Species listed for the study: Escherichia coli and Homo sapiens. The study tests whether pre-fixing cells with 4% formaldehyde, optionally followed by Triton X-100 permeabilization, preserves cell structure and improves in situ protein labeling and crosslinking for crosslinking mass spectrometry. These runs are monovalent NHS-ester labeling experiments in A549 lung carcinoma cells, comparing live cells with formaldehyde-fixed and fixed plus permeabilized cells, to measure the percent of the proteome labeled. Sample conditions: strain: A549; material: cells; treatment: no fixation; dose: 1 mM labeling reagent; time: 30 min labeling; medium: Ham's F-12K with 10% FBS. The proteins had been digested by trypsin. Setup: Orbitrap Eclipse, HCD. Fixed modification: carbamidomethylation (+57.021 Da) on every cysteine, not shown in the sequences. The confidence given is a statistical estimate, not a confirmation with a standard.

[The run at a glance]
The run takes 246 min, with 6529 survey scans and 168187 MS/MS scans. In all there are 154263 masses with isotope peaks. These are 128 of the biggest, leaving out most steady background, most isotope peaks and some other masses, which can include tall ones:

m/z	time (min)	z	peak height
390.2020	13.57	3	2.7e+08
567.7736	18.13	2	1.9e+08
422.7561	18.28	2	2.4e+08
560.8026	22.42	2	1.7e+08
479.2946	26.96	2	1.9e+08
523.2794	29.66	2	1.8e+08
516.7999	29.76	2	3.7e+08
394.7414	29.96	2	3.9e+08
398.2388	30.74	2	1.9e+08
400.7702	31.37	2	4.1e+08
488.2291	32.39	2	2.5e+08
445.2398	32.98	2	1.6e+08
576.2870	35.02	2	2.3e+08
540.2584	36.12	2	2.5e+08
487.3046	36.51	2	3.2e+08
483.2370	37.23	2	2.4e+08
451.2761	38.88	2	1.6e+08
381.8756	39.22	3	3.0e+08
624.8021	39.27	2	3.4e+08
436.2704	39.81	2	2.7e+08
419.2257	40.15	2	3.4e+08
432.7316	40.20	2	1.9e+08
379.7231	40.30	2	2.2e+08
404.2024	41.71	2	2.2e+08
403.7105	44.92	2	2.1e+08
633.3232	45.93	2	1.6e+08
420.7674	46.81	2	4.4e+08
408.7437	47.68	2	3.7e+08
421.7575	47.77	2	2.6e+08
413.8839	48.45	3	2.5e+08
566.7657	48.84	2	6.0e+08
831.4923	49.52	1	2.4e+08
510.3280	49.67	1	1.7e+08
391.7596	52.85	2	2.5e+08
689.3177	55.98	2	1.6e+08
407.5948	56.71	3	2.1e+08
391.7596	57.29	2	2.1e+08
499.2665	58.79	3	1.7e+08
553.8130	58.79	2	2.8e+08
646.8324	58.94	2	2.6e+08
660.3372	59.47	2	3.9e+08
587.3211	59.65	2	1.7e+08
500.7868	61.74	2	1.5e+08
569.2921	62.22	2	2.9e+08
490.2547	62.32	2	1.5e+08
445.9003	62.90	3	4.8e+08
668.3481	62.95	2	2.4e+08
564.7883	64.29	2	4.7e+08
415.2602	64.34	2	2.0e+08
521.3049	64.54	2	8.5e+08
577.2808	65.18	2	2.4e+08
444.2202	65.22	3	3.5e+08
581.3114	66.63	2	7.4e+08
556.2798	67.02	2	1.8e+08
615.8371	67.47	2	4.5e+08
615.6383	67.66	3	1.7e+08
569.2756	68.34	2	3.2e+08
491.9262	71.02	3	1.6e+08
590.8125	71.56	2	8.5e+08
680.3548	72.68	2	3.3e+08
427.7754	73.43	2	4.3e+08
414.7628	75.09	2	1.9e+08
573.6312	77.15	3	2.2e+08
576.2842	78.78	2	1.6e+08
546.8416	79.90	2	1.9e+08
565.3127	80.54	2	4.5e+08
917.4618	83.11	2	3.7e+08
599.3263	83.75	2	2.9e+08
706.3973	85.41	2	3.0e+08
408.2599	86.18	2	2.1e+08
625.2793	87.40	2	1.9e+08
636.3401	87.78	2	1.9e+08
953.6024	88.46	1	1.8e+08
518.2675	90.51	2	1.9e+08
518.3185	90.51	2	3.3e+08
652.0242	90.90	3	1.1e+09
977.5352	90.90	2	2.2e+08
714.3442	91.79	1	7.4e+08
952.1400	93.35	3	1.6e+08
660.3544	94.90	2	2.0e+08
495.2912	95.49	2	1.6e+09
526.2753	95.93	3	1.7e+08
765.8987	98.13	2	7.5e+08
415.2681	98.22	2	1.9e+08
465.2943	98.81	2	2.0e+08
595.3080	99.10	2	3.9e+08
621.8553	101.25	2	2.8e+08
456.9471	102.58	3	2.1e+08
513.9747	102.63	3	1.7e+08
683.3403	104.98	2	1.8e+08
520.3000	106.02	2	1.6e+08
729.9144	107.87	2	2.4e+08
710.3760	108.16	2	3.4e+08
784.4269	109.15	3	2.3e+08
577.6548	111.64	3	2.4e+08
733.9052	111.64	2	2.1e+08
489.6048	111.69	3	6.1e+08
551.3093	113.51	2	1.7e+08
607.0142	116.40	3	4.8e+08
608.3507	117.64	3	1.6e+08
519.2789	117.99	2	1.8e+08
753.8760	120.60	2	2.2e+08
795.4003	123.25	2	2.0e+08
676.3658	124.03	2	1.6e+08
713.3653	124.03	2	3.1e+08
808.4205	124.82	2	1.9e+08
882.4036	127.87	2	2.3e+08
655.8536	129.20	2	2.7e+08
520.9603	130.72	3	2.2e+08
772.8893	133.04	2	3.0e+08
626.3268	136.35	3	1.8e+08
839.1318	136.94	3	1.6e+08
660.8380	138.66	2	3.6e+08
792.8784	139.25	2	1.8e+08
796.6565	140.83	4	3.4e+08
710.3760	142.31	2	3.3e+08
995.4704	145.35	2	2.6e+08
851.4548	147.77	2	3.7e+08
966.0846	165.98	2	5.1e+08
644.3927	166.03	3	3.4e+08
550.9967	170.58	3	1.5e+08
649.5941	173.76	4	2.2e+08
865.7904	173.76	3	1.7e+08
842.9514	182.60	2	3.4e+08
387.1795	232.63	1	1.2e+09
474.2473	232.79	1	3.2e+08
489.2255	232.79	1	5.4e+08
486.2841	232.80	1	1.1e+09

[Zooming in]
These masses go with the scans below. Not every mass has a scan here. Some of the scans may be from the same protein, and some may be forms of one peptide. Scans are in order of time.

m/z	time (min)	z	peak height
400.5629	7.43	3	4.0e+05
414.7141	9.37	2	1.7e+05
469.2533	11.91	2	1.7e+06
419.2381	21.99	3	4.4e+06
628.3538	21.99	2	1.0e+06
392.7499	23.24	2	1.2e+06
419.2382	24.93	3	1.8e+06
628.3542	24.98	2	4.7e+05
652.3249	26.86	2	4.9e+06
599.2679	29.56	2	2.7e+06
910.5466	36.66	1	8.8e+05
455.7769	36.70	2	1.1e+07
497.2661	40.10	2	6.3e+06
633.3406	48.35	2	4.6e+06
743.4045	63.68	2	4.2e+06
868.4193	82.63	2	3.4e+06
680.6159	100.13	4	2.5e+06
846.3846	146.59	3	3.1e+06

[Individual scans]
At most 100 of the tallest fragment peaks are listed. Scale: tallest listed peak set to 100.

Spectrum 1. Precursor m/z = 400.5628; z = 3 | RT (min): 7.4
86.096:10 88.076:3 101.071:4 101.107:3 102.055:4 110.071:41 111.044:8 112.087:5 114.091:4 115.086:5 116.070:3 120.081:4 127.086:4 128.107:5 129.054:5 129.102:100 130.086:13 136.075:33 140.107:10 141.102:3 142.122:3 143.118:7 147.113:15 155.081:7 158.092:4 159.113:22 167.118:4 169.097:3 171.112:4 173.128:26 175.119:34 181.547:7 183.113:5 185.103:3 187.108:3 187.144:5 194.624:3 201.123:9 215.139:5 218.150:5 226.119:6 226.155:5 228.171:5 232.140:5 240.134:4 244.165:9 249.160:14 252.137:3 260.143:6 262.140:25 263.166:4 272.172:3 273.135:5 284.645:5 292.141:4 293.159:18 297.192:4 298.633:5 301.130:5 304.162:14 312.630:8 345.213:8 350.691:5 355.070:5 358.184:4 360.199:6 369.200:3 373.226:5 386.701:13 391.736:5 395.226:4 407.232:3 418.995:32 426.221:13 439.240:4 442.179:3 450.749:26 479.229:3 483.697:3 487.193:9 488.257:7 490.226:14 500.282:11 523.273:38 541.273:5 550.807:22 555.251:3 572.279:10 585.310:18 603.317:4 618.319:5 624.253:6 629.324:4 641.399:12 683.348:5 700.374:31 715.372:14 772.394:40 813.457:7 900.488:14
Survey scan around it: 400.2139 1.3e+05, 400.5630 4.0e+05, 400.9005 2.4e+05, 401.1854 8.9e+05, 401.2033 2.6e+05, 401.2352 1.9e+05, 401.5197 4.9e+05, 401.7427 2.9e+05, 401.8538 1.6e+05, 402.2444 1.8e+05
Peptide candidates: {"VTVKGPKGEER": "99%"}
Matched peaks: 101.107 is K immonium, 102.055 is E immonium, 112.087 is R-NH3 immonium, 158.092 is y1-NH3, 173.128 is a2, 175.119 is y1, 183.113 is b2-H2O, 201.123 is b2, 304.162 is y2, 386.701 is y7++, 450.749 is y8++, 490.226 is y4, 500.282 is y9++, 550.807 is y10++, 618.319 is y5, 715.372 is y6, 772.394 is y7, 900.488 is y8

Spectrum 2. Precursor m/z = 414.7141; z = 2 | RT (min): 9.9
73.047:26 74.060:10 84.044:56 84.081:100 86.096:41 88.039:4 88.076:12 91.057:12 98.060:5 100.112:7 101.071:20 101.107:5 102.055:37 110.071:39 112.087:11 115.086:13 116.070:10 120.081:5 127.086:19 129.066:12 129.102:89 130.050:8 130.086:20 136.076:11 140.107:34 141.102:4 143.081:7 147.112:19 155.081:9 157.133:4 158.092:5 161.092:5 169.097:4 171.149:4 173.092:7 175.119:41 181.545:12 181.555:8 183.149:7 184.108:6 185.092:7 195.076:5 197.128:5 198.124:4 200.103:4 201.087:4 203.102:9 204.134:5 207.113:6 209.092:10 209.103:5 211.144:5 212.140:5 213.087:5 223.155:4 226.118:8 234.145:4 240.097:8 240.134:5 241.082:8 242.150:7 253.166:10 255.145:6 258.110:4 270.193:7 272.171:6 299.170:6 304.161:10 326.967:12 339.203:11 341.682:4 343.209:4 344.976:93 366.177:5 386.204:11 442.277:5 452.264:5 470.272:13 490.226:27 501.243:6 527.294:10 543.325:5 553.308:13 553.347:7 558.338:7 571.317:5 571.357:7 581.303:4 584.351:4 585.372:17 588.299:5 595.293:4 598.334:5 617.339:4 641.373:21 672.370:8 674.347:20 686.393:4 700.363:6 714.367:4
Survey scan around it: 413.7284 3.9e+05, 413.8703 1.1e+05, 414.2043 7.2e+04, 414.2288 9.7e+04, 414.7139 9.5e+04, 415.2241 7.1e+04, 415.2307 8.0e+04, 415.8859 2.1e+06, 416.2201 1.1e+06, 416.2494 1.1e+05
Peptide candidates: {"GPK(prop)GEER": "40%"}
Matched peaks: 84.044 is E-H2O immonium, 102.055 is E immonium, 112.087 is R-NH3 immonium, 127.086 is a2, 155.081 is b2, 158.092 is y1-NH3, 175.119 is y1, 304.161 is y2, 339.203 is b3, 386.204 is y6++, 490.226 is y4, 674.347 is y5

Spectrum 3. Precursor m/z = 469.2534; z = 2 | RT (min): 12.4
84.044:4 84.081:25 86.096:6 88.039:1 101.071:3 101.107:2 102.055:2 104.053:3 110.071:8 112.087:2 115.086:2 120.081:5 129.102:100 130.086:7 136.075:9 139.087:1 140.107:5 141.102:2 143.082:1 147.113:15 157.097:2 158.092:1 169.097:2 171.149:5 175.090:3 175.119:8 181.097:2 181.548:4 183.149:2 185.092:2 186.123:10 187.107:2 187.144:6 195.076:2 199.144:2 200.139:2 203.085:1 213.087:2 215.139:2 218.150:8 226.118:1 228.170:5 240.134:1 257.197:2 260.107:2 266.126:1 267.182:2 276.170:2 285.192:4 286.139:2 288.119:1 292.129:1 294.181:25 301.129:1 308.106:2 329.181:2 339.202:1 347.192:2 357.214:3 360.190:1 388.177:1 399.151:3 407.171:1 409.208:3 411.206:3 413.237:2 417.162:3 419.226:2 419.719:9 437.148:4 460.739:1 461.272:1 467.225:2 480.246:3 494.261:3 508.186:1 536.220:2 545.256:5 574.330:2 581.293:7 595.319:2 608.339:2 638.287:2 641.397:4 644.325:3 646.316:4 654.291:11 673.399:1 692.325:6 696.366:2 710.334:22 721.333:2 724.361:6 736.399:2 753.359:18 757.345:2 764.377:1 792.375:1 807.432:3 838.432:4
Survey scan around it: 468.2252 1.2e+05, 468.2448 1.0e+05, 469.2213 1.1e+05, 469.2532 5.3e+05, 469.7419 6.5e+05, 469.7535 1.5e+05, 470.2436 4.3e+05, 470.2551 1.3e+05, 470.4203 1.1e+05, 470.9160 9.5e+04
Peptide candidates: {"VKETADFK": "99%"}
Matched peaks: 84.044 is E-H2O immonium, 84.081 is K-NH3 immonium, 88.039 is D immonium, 101.107 is K immonium, 102.055 is E immonium, 120.081 is F immonium, 129.102 is y1-H2O, 130.086 is y1-NH3, 147.113 is y1, 228.170 is b2, 276.170 is y2-H2O, 288.119 is TAD internal, 294.181 is y2, 339.202 is b3-H2O, 357.214 is b3, 409.208 is y3, 411.206 is y7-NH3++, 417.162 is ETAD internal, 419.719 is y7++, 460.739 is prec-NH3++, 480.246 is y4, 581.293 is y5, 644.325 is b6, 692.325 is y6-H2O, 710.334 is y6, 838.432 is y7
Probable second peptide in the scan: GKVCFEAK (2+), giving 186.123 is b2, 218.150 is y2, 285.192 is b3, 347.192 is y3, 494.261 is y4, 654.291 is y5, 721.333 is b6, 753.359 is y6, 792.375 is b7

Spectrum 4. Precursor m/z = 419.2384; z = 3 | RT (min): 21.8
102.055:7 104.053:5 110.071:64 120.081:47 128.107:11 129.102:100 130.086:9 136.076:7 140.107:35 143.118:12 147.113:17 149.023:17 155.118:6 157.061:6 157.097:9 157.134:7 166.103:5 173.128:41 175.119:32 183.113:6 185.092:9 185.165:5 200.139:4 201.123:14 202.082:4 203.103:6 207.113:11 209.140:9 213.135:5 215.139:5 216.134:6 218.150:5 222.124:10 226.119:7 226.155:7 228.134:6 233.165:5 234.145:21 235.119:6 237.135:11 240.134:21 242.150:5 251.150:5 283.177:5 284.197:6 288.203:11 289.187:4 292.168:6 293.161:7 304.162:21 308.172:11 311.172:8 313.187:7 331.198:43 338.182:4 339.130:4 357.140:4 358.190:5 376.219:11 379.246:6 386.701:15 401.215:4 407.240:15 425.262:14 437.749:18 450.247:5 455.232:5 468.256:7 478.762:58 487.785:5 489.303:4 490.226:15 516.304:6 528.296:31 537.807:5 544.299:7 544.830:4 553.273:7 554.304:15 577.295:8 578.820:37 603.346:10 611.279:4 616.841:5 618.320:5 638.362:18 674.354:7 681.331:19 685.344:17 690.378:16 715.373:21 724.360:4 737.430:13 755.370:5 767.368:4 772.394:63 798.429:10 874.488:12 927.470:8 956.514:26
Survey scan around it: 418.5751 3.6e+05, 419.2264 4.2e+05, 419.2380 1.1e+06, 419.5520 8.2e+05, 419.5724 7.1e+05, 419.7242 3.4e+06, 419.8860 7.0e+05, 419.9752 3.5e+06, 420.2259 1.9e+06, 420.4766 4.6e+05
Compared with scan 1, the neutral mass is about 56.03 Da heavier. Recurring here: scan 1's b2, y1, y2, y4, y5, y6, y7 and y7++. Moved by the same mass, divided by the ion's charge: that scan's y8 to 956.514, y8++ to 478.762, y9++ to 528.296, y10++ to 578.820.
Peptide candidates: {"VTVK(prop)GPKGEER": "90%"}
Matched peaks: 102.055 is E immonium, 173.128 is a2, 175.119 is y1, 183.113 is b2-H2O, 201.123 is b2, 234.145 is b4-NH3++, 283.177 is GPK internal, 304.162 is y2, 358.190 is y6++, 386.701 is y7++, 478.762 is y8++, 490.226 is y4, 528.296 is y9++, 578.820 is y10++, 618.320 is y5, 715.373 is y6, 755.370 is y7-NH3, 772.394 is y7, 956.514 is y8

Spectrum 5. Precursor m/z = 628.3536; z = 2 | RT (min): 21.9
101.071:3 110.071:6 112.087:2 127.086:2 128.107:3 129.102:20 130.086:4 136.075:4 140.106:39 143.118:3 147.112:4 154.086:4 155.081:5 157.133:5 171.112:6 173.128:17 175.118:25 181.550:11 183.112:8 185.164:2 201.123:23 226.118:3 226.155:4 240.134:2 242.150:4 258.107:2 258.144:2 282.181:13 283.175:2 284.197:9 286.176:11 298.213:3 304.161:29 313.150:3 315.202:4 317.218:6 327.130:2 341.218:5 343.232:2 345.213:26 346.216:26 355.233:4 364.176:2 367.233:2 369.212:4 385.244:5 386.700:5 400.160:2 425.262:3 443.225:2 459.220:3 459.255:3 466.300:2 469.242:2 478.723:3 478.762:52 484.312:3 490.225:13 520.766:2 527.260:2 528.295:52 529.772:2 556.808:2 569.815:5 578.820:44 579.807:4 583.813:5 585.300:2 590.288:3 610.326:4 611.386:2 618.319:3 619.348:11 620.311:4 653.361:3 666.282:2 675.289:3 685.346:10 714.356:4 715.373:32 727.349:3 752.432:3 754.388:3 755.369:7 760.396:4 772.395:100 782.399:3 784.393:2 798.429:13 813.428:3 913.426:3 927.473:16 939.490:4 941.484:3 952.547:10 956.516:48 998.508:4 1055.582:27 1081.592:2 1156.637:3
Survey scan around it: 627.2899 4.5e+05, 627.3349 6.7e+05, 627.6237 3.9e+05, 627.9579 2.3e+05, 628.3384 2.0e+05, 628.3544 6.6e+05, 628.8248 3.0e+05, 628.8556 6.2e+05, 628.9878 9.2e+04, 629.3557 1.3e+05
The same neutral mass as scan 4, in a different charge state and at about the same time. Recurring here: that scan's y5, y6, y7, y7++, y8, y8++, y9++ and y10++.
Peptide candidates: {"VTVK(prop)GPKGEER": "90%"}
Matched peaks: 112.087 is R-NH3 immonium, 127.086 is GP-CO internal, 155.081 is GP internal, 173.128 is a2, 175.118 is y1, 183.112 is b2-H2O, 201.123 is b2, 226.155 is PK internal, 242.150 is K(prop)G internal, 282.181 is b3-H2O, 283.175 is GPK internal, 284.197 is VK(prop) internal, 304.161 is y2, 341.218 is VK(prop)G internal, 367.233 is TVK(prop)-H2O internal, 385.244 is TVK(prop) internal, 386.700 is y7++, 466.300 is b4-H2O, 478.762 is y8++, 484.312 is b4, 490.225 is y4, 528.295 is y9++, 569.815 is y10-H2O++, 578.820 is y10++, 618.319 is y5, 619.348 is prec-H2O++, 715.373 is y6, 754.388 is y7-H2O, 755.369 is y7-NH3, 772.395 is y7, 939.490 is y8-NH3, 952.547 is b9, 956.516 is y8, 1055.582 is y9, 1081.592 is b10, 1156.637 is y10

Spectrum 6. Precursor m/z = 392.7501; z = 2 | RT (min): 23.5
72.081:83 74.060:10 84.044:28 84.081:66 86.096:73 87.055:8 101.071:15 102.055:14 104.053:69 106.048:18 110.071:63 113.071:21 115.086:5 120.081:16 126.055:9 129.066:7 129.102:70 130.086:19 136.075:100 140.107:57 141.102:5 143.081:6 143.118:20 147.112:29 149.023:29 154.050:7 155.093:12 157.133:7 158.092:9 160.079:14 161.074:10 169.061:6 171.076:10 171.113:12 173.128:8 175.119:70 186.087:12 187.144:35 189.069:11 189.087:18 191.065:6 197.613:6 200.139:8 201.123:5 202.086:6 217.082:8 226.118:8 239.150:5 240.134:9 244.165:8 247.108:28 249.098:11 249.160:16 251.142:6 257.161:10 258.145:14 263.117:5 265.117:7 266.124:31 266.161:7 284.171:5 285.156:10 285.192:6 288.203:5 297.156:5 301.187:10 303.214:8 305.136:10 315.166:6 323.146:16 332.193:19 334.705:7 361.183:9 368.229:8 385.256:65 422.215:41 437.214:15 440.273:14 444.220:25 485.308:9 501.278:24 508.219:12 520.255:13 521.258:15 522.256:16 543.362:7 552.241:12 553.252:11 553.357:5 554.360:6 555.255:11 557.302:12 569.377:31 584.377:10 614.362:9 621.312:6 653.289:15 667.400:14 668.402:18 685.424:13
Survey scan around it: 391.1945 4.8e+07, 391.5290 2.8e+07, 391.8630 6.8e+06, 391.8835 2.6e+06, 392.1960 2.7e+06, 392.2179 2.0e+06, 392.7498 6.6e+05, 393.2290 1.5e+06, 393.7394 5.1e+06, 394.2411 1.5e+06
Peptide candidates: {"VTVK(prop)GPK": "40%"}
Matched peaks: 72.081 is V immonium, 74.060 is T immonium, 84.081 is K-NH3 immonium, 129.102 is y1-H2O, 130.086 is y1-NH3, 147.112 is y1, 173.128 is a2, 201.123 is b2, 244.165 is y2, 301.187 is y3, 334.705 is y6-NH3++, 485.308 is y4, 584.377 is y5, 668.402 is y6-NH3, 685.424 is y6

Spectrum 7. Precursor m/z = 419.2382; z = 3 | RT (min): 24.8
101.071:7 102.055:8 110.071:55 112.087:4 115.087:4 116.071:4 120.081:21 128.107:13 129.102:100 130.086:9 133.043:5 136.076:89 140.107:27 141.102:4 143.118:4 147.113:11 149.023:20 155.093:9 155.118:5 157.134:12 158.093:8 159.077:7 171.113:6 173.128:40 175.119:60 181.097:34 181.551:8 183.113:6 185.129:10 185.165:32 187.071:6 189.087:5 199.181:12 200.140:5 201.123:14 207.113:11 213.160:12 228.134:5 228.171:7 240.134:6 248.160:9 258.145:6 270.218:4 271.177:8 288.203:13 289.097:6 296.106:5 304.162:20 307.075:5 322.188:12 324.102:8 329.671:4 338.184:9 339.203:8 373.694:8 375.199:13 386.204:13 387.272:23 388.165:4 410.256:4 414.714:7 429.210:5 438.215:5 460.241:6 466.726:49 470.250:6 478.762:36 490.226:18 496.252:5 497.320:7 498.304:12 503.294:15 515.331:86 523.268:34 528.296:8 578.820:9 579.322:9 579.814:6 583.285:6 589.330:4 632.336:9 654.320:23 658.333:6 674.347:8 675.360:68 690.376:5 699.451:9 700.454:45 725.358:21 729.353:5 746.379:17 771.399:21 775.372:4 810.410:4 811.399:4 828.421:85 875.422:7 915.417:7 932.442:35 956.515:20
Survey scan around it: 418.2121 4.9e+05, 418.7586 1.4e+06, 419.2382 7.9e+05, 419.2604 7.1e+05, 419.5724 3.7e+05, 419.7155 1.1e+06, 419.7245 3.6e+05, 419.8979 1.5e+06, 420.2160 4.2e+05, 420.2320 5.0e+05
Same neutral mass as scan 5, in a different charge state, but 3 min later. A modification may sit on another residue here, which would move the fragments between the two sites. The peaks in common include scan 5's b2, y1, y2, y4, y8, y8++, y9++ and y10++.
Peptide candidates: {"VTVKGPK(prop)GEER": "90%"}
Matched peaks: 102.055 is E immonium, 112.087 is R-NH3 immonium, 158.093 is y1-NH3, 173.128 is a2, 175.119 is y1, 183.113 is b2-H2O, 201.123 is b2, 304.162 is y2, 339.203 is GPK(prop) internal, 386.204 is y6++, 414.714 is y7++, 470.250 is y8-NH3++, 478.762 is y8++, 490.226 is y4, 528.296 is y9++, 578.820 is y10++, 579.322 is y10++ iso1, 674.347 is y5, 771.399 is y6, 810.410 is y7-H2O, 811.399 is y7-NH3, 828.421 is y7, 956.515 is y8

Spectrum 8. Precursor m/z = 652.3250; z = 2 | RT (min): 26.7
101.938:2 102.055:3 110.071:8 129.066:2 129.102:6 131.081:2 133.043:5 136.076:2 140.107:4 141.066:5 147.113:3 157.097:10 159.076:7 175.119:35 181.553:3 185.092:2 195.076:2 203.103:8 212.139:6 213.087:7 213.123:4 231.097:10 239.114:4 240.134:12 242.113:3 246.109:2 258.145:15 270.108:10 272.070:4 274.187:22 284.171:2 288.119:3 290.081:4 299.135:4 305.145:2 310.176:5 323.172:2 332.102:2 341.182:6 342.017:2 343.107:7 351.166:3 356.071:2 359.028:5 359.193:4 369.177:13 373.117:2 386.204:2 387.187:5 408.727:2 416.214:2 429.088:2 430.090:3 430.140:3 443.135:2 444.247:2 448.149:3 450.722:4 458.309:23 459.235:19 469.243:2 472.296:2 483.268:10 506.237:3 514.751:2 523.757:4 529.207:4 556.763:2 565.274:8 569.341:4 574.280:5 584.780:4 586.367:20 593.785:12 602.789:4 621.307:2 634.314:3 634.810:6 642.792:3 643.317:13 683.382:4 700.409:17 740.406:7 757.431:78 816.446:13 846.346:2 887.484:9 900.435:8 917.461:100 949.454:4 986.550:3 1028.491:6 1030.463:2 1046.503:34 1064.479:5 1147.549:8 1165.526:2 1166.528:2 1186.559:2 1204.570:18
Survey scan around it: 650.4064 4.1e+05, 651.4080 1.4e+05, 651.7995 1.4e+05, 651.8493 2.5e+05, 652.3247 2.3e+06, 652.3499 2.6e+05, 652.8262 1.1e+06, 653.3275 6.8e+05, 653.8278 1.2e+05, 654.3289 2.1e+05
Peptide candidates: {"VGTECGNQK(prop)VR": "90%"}
Matched peaks: 102.055 is E immonium, 129.102 is a2, 131.081 is GT-CO internal, 133.043 is C(cam) immonium, 141.066 is GT-H2O internal, 157.097 is b2, 159.076 is GT internal, 175.119 is y1, 203.103 is TE-CO internal, 213.087 is TE-H2O internal, 231.097 is TE internal, 240.134 is b3-H2O, 258.145 is b3, 270.108 is GTE-H2O internal, 272.070 is EC-H2O internal, 274.187 is y2, 288.119 is GTE internal, 290.081 is EC internal, 332.102 is CGN internal, 359.193 is a4, 369.177 is b4-H2O, 387.187 is b4, 448.149 is GTEC internal, 450.722 is y7-NH3++, 458.309 is y3, 459.235 is y7++, 514.751 is y8-H2O++, 523.757 is y8++, 529.207 is b5-H2O, 565.274 is b10++, 569.341 is y4-NH3, 574.280 is y9++, 586.367 is y4, 593.785 is y10-H2O++, 602.789 is y10++, 643.317 is prec-H2O++, 683.382 is y5-NH3, 700.409 is y5, 740.406 is y6-NH3, 757.431 is y6, 846.346 is b8, 900.435 is y7-NH3, 917.461 is y7, 1028.491 is y8-H2O, 1030.463 is b9, 1046.503 is y8, 1147.549 is y9, 1186.559 is y10-H2O, 1204.570 is y10

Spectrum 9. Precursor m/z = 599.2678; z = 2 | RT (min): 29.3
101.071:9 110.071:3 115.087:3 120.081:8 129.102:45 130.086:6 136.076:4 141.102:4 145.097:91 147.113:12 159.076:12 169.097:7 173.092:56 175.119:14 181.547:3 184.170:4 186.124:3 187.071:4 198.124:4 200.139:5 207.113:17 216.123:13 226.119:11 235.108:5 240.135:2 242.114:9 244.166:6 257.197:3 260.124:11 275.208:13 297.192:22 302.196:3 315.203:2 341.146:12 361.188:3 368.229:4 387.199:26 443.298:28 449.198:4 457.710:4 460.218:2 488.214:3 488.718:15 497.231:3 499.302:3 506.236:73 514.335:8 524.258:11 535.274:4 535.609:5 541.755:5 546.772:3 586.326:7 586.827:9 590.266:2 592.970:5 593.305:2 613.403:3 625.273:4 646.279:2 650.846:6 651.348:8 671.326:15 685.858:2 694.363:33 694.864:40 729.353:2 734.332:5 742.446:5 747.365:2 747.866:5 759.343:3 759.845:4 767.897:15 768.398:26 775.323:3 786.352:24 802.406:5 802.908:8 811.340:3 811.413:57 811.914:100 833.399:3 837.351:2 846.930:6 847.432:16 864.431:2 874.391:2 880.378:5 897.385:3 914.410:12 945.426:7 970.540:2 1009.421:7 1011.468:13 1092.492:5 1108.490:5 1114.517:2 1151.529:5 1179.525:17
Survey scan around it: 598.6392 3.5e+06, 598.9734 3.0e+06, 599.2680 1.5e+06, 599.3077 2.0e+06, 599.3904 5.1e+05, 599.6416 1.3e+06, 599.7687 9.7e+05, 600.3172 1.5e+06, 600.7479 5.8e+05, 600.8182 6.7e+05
Peptide candidates: {"DAPQDFHPDR": "99%"}
Matched peaks: 101.071 is Q immonium, 110.071 is H immonium, 120.081 is F immonium, 159.076 is a2, 175.119 is y1, 187.071 is b2, 341.146 is PQD internal, 387.199 is y3, 449.198 is y7-NH3++, 457.710 is y7++, 488.214 is PQDF internal, 497.231 is y8-H2O++, 506.236 is y8++, 524.258 is y4, 541.755 is y9++, 590.266 is prec-H2O++, 625.273 is PQDFH internal, 671.326 is y5, 786.352 is y6, 811.340 is b7, 897.385 is y7-NH3, 914.410 is y7, 1011.468 is y8
Probable second peptide in the scan: TASFSESRADEVAPAKK (3+), giving 147.113 is y1, 173.092 is b2, 260.124 is b3, 275.208 is y2, 443.298 is y4, 514.335 is y5, 613.403 is y6, 742.446 is y7

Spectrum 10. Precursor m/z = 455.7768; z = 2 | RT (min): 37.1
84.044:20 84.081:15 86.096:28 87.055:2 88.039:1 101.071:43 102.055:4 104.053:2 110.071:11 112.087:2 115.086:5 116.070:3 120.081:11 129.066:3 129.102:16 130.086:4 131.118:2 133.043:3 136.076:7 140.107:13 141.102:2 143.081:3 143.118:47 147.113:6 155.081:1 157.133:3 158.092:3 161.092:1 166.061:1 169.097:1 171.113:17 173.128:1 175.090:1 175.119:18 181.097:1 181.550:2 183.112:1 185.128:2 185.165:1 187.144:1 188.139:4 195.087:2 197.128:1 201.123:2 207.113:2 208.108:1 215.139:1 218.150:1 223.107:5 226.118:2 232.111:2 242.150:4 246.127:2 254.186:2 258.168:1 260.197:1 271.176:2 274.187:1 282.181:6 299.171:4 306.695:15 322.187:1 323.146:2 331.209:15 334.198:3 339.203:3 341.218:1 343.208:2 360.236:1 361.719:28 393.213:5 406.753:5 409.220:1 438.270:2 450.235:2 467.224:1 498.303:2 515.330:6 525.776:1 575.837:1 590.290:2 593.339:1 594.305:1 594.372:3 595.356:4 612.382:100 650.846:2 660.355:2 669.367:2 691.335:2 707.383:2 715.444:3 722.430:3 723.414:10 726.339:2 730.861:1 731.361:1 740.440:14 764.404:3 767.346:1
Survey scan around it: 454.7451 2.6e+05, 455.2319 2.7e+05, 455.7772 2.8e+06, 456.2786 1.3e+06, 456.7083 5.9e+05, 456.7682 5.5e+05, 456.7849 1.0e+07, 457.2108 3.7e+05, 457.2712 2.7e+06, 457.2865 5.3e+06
Peptide candidates: {"GLQPK(prop)GVR": "90%"}
Matched peaks: 84.044 is Q-NH3 immonium, 86.096 is L/I immonium, 101.071 is Q immonium, 112.087 is R-NH3 immonium, 143.118 is a2, 158.092 is y1-NH3, 171.113 is b2, 175.119 is y1, 226.118 is QP internal, 242.150 is LQ internal, 254.186 is PK(prop)-CO internal, 258.168 is y4++, 271.176 is a3, 274.187 is y2, 282.181 is PK(prop) internal, 299.171 is b3, 306.695 is y5++, 331.209 is y3, 339.203 is LQP internal, 341.218 is K(prop)GV internal, 438.270 is PK(prop)GV internal, 498.303 is y4-NH3, 515.330 is y4, 595.356 is y5-NH3, 612.382 is y5, 723.414 is y6-NH3, 740.440 is y6

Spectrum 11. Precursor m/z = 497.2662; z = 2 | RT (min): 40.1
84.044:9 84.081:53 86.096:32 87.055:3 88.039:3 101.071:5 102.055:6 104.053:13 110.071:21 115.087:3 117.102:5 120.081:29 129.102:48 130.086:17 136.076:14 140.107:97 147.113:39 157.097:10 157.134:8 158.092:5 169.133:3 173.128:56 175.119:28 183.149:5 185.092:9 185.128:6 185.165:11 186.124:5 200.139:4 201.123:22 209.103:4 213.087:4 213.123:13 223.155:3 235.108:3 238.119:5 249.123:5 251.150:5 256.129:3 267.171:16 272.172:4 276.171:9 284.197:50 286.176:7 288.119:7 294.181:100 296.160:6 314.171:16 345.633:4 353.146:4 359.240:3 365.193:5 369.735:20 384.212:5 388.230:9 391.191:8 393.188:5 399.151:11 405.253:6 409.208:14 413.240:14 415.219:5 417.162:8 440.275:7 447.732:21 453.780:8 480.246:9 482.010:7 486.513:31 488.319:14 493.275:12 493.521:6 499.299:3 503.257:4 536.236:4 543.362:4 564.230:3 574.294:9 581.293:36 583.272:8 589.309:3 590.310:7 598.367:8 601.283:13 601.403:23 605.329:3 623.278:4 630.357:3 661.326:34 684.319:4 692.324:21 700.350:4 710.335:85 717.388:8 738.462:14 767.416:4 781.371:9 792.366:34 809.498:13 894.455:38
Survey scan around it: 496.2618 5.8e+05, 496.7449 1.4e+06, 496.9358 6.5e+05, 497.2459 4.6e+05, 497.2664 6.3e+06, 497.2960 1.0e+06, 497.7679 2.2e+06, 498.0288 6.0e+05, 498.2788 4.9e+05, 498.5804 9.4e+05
Against scan 3, the neutral mass is about 56.03 Da heavier. The peaks in common include scan 3's y1, y2, y3, y4, y5 and y6. Moved by the same mass, divided by the ion's charge: that scan's b2 to 284.197, b3 to 413.240, b6 to 700.350, y7 to 894.455, y7++ to 447.732.
Peptide candidates: {"VK(prop)ETADFK": "90%"}
Matched peaks: 84.044 is E-H2O immonium, 84.081 is K-NH3 immonium, 88.039 is D immonium, 102.055 is E immonium, 120.081 is F immonium, 129.102 is y1-H2O, 130.086 is y1-NH3, 147.113 is y1, 267.171 is b2-NH3, 276.171 is y2-H2O, 284.197 is b2, 288.119 is TAD internal, 294.181 is y2, 409.208 is y3, 413.240 is b3, 415.219 is K(prop)ET internal, 417.162 is ETAD internal, 447.732 is y7++, 480.246 is y4, 581.293 is y5, 692.324 is y6-H2O, 700.350 is b6, 710.335 is y6, 894.455 is y7

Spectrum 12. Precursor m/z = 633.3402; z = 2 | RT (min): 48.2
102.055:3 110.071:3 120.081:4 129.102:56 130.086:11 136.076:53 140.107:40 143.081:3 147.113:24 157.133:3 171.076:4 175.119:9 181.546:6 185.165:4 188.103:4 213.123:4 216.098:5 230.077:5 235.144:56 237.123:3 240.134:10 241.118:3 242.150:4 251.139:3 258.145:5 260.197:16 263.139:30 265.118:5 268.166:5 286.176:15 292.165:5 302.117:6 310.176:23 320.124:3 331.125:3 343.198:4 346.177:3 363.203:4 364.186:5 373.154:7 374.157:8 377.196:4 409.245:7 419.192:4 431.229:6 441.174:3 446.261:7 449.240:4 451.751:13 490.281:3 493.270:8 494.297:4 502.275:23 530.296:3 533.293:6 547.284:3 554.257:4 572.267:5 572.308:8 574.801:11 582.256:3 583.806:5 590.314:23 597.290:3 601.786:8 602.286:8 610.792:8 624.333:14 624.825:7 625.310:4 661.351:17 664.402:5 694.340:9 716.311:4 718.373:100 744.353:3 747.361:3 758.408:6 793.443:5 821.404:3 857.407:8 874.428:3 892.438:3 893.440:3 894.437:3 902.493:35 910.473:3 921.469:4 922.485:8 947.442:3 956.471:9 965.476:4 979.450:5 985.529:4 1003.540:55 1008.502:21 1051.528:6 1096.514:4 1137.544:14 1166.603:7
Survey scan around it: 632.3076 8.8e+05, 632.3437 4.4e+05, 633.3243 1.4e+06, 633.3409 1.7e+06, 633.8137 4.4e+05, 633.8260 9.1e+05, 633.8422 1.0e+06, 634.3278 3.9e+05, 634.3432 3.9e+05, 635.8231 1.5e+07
Peptide candidates: {"VYTK(prop)GAGSGELK": "90%"}
Matched peaks: 102.055 is E immonium, 129.102 is y1-H2O, 130.086 is y1-NH3, 136.076 is Y immonium, 147.113 is y1, 216.098 is AGS internal, 235.144 is a2, 237.123 is YT-CO internal, 242.150 is K(prop)G internal, 260.197 is y2, 263.139 is b2, 265.118 is YT internal, 268.166 is TK(prop)-H2O internal, 286.176 is TK(prop) internal, 331.125 is GSGE internal, 343.198 is TK(prop)G internal, 346.177 is b3-H2O, 364.186 is b3, 431.229 is YTK(prop)-H2O internal, 446.261 is y4, 449.240 is YTK(prop) internal, 451.751 is y9++, 493.270 is y10-H2O++, 502.275 is y10++, 530.296 is b4-H2O, 533.293 is y5, 572.308 is y6-H2O, 574.801 is y11-H2O++, 583.806 is y11++, 590.314 is y6, 624.333 is prec-H2O++, 624.825 is prec-NH3++, 661.351 is y7, 718.373 is y8, 902.493 is y9, 985.529 is y10-H2O, 1003.540 is y10, 1166.603 is y11

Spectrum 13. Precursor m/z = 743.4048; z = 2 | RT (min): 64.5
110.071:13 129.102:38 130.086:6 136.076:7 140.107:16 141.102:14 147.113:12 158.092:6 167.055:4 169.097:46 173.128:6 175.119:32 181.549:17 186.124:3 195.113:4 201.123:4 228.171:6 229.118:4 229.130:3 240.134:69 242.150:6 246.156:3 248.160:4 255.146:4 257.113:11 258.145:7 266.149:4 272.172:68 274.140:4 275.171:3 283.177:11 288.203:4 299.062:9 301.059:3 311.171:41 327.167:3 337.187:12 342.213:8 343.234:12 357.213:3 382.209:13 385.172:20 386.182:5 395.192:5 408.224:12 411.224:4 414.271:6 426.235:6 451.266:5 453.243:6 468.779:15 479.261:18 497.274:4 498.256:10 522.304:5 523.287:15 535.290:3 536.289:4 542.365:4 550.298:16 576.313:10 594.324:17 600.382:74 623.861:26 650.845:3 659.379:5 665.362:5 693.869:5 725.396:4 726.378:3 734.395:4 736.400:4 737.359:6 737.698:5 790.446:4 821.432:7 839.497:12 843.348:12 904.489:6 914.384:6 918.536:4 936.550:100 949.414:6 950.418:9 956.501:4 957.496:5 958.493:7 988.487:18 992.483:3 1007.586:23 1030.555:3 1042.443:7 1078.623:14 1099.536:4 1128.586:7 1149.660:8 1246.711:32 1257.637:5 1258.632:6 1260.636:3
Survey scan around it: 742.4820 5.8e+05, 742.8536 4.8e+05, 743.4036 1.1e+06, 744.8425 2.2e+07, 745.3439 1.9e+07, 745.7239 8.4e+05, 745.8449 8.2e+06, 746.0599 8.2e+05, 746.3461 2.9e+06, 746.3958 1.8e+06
Peptide candidates: {"VKETADFK(prop)VYTK via the M+1 peak": "40%"}
Matched peaks: 129.102 is y1-H2O, 130.086 is y1-NH3, 136.076 is Y immonium, 147.113 is y1, 228.171 is b2, 248.160 is y2, 357.213 is b3, 411.224 is y3, 734.395 is prec-NH3++, 956.501 is y7, 957.496 is b8-H2O, 958.493 is b8-NH3, 1128.586 is y9, 1257.637 is y10, 1258.632 is y10 iso1

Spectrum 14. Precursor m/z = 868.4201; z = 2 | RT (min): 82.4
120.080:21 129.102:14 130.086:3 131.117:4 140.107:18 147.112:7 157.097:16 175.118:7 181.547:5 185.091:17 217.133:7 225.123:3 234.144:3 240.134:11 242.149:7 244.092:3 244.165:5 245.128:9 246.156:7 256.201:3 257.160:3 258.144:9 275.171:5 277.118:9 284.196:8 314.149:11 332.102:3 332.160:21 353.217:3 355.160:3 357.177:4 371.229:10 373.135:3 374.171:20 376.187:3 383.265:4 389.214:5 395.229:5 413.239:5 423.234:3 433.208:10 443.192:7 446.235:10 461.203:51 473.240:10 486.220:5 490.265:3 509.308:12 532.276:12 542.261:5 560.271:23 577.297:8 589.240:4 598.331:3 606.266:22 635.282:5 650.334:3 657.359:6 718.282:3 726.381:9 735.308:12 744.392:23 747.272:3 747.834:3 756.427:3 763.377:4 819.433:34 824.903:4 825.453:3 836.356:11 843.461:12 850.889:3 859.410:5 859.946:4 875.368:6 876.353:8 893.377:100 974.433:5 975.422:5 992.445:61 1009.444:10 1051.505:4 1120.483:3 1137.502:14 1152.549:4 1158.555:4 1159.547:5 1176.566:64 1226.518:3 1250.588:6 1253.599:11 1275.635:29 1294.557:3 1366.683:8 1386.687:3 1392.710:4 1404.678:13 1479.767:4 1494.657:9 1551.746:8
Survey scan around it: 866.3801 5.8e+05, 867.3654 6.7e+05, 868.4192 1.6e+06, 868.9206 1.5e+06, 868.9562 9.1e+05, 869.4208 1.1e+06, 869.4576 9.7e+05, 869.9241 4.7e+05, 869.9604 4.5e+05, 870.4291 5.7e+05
Peptide candidates: {"SPFEVK(prop)VGTECGNQK": "90%"}
Matched peaks: 120.080 is F immonium, 129.102 is y1-H2O, 130.086 is y1-NH3, 147.112 is y1, 157.097 is a2, 185.091 is b2, 217.133 is PF-CO internal, 245.128 is PF internal, 256.201 is VK(prop)-CO internal, 257.160 is y2-H2O, 258.144 is y2-NH3, 275.171 is y2, 277.118 is FE internal, 284.196 is VK(prop) internal, 314.149 is b3-H2O, 332.102 is CGN internal, 332.160 is b3, 374.171 is PFE internal, 376.187 is FEV internal, 383.265 is VK(prop)V internal, 389.214 is y3, 395.229 is EVK(prop)-H2O internal, 413.239 is EVK(prop) internal, 433.208 is a4, 443.192 is b4-H2O, 446.235 is y4, 461.203 is b4, 473.240 is PFEV internal, 532.276 is a5, 542.261 is b5-H2O, 560.271 is b5, 589.240 is y5-NH3, 606.266 is y5, 657.359 is PFEVK(prop) internal, 718.282 is y6-NH3, 726.381 is b6-H2O, 735.308 is y6, 744.392 is b6, 756.427 is PFEVK(prop)V internal, 824.903 is y14++, 825.453 is b7-H2O, 836.356 is y7, 843.461 is b7, 859.410 is prec-H2O++, 875.368 is y8-H2O, 876.353 is y8-NH3, 893.377 is y8, 974.433 is y9-H2O, 975.422 is y9-NH3, 992.445 is y9, 1158.555 is y10-H2O, 1159.547 is y10-NH3, 1176.566 is y10, 1275.635 is y11, 1404.678 is y12, 1551.746 is y13

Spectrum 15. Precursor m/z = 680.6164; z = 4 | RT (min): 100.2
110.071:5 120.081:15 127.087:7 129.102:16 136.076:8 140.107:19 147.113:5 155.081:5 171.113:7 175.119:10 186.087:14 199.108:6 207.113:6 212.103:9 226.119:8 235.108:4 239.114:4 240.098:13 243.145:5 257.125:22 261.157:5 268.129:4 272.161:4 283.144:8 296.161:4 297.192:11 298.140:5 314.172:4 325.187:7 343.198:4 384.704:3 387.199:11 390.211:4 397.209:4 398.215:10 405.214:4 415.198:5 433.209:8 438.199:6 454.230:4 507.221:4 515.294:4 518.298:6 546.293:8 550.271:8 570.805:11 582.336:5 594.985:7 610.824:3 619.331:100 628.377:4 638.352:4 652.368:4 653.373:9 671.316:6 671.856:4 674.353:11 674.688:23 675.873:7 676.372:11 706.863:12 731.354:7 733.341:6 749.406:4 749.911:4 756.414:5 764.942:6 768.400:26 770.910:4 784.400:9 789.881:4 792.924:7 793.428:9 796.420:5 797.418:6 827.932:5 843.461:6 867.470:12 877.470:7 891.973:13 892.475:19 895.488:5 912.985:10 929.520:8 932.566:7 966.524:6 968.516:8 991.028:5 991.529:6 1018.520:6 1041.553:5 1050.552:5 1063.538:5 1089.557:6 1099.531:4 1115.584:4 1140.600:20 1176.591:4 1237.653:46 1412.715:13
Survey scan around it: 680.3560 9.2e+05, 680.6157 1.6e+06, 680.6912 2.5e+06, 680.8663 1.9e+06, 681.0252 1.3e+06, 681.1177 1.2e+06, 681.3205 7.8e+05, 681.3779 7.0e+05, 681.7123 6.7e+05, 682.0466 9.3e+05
Peptide candidates: {"GPGLEK(prop)TGVAVNKPAEFTVDAK(prop)HGGK": "90%"}
Matched peaks: 110.071 is H immonium, 120.081 is F immonium, 127.087 is a2, 129.102 is y1-H2O, 147.113 is y1, 155.081 is b2, 212.103 is b3, 243.145 is y3-H2O, 261.157 is y3, 297.192 is a4, 298.140 is PAE internal, 325.187 is b4, 343.198 is K(prop)TG internal, 384.704 is y7++, 397.209 is PGLE internal, 398.215 is y4, 454.230 is b5, 582.336 is y5, 638.352 is b6, 653.373 is y6, 706.863 is y13++, 768.400 is y7, 770.910 is y14++, 796.420 is b8, 827.932 is y15++, 867.470 is y8, 877.470 is y16++, 895.488 is b9, 912.985 is y17++, 966.524 is b10, 968.516 is y9, 991.028 is y19++, 991.529 is y19++ iso1, 1041.553 is y20++, 1115.584 is y10, 1412.715 is y13

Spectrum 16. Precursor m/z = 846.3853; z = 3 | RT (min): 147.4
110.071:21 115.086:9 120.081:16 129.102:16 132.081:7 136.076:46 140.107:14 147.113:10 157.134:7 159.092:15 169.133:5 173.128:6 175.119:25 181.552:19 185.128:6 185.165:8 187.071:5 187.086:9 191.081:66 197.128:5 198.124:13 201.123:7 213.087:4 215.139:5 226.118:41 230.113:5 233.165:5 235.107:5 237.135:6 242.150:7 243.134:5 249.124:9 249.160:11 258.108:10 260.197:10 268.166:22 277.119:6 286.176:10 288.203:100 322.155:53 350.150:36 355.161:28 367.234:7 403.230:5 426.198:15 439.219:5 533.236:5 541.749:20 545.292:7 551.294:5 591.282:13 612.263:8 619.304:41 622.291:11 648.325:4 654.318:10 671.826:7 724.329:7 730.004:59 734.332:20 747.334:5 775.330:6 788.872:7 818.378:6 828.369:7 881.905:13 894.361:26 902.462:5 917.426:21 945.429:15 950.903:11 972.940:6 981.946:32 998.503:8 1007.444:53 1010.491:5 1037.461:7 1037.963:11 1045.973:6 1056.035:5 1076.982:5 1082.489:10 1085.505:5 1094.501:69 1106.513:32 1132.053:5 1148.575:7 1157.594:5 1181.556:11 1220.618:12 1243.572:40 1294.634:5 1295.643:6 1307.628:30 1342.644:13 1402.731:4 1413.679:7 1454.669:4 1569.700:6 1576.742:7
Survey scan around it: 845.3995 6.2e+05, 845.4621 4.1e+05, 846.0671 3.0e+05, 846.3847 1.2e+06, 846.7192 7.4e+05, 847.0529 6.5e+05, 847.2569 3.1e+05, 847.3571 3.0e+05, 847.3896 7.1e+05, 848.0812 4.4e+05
Peptide candidates: {"YWPQEAGEYAVHVLCN(deam)SEDIR": "99%"}
Matched peaks: 110.071 is H immonium, 136.076 is Y immonium, 159.092 is W immonium, 175.119 is y1, 187.071 is GE internal, 198.124 is PQ-CO internal, 226.118 is PQ internal, 230.113 is QE-CO internal, 235.107 is YA internal, 237.135 is VH internal, 258.108 is QE internal, 288.203 is y2, 322.155 is a2, 350.150 is b2, 355.161 is PQE internal, 403.230 is y3, 426.198 is PQEA internal, 612.263 is PQEAGE internal, 619.304 is y5, 622.291 is y10++, 671.826 is y11++, 730.004 is y19+++, 734.332 is y6, 788.872 is y13++, 881.905 is y15++, 894.361 is y7, 917.426 is y16++, 972.940 is y17-H2O++, 981.946 is y17++, 1007.444 is y8, 1037.461 is y18-NH3++, 1037.963 is y18-NH3++ iso1, 1045.973 is y18++, 1085.505 is y19-H2O++, 1094.501 is y19++, 1106.513 is y9, 1243.572 is y10, 1342.644 is y11, 1413.679 is y12, 1576.742 is y13

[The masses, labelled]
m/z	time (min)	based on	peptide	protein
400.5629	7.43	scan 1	VTVKGPKGEER	FLNA
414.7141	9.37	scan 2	GPK(prop)GEER (only a guess)	FLNA, if the peptide is right
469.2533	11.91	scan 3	VKETADFK	FLNA
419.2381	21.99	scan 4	VTVK(prop)GPKGEER	FLNA
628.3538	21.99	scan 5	VTVK(prop)GPKGEER	FLNA
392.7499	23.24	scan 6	VTVK(prop)GPK (only a guess)	FLNA (or a close relative), if the peptide is right
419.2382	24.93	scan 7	VTVKGPK(prop)GEER	FLNA
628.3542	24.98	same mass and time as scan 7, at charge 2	VTVKGPK(prop)GEER	FLNA
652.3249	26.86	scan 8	VGTECGNQK(prop)VR	FLNA
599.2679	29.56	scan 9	DAPQDFHPDR	FLNA
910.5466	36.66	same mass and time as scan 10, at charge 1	GLQPK(prop)GVR	FLNA (or a close relative)
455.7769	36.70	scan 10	GLQPK(prop)GVR	FLNA (or a close relative)
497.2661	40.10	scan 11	VK(prop)ETADFK	FLNA
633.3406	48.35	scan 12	VYTK(prop)GAGSGELK	FLNA
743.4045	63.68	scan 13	VKETADFK(prop)VYTK via the M+1 peak (only a guess)	FLNA, if the peptide is right
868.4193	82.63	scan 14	SPFEVK(prop)VGTECGNQK	FLNA
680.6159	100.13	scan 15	GPGLEK(prop)TGVAVNKPAEFTVDAK(prop)HGGK	FLNA
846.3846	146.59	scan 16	YWPQEAGEYAVHVLCN(deam)SEDIR	FLNA

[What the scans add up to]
- Scans 1, 3, 4, 5, 7, 8, 9, 10, 11, 12, 14, 15 and 16: 9 peptides of Filamin-A (FLNA, P21333). These scans cover residues 489-527, 564-580, 635-655, 665-674 and 679-704 of its 2647 residues. 1 of the peptides could also come from a close relative. Scans 2, 6 and 13 may belong here too.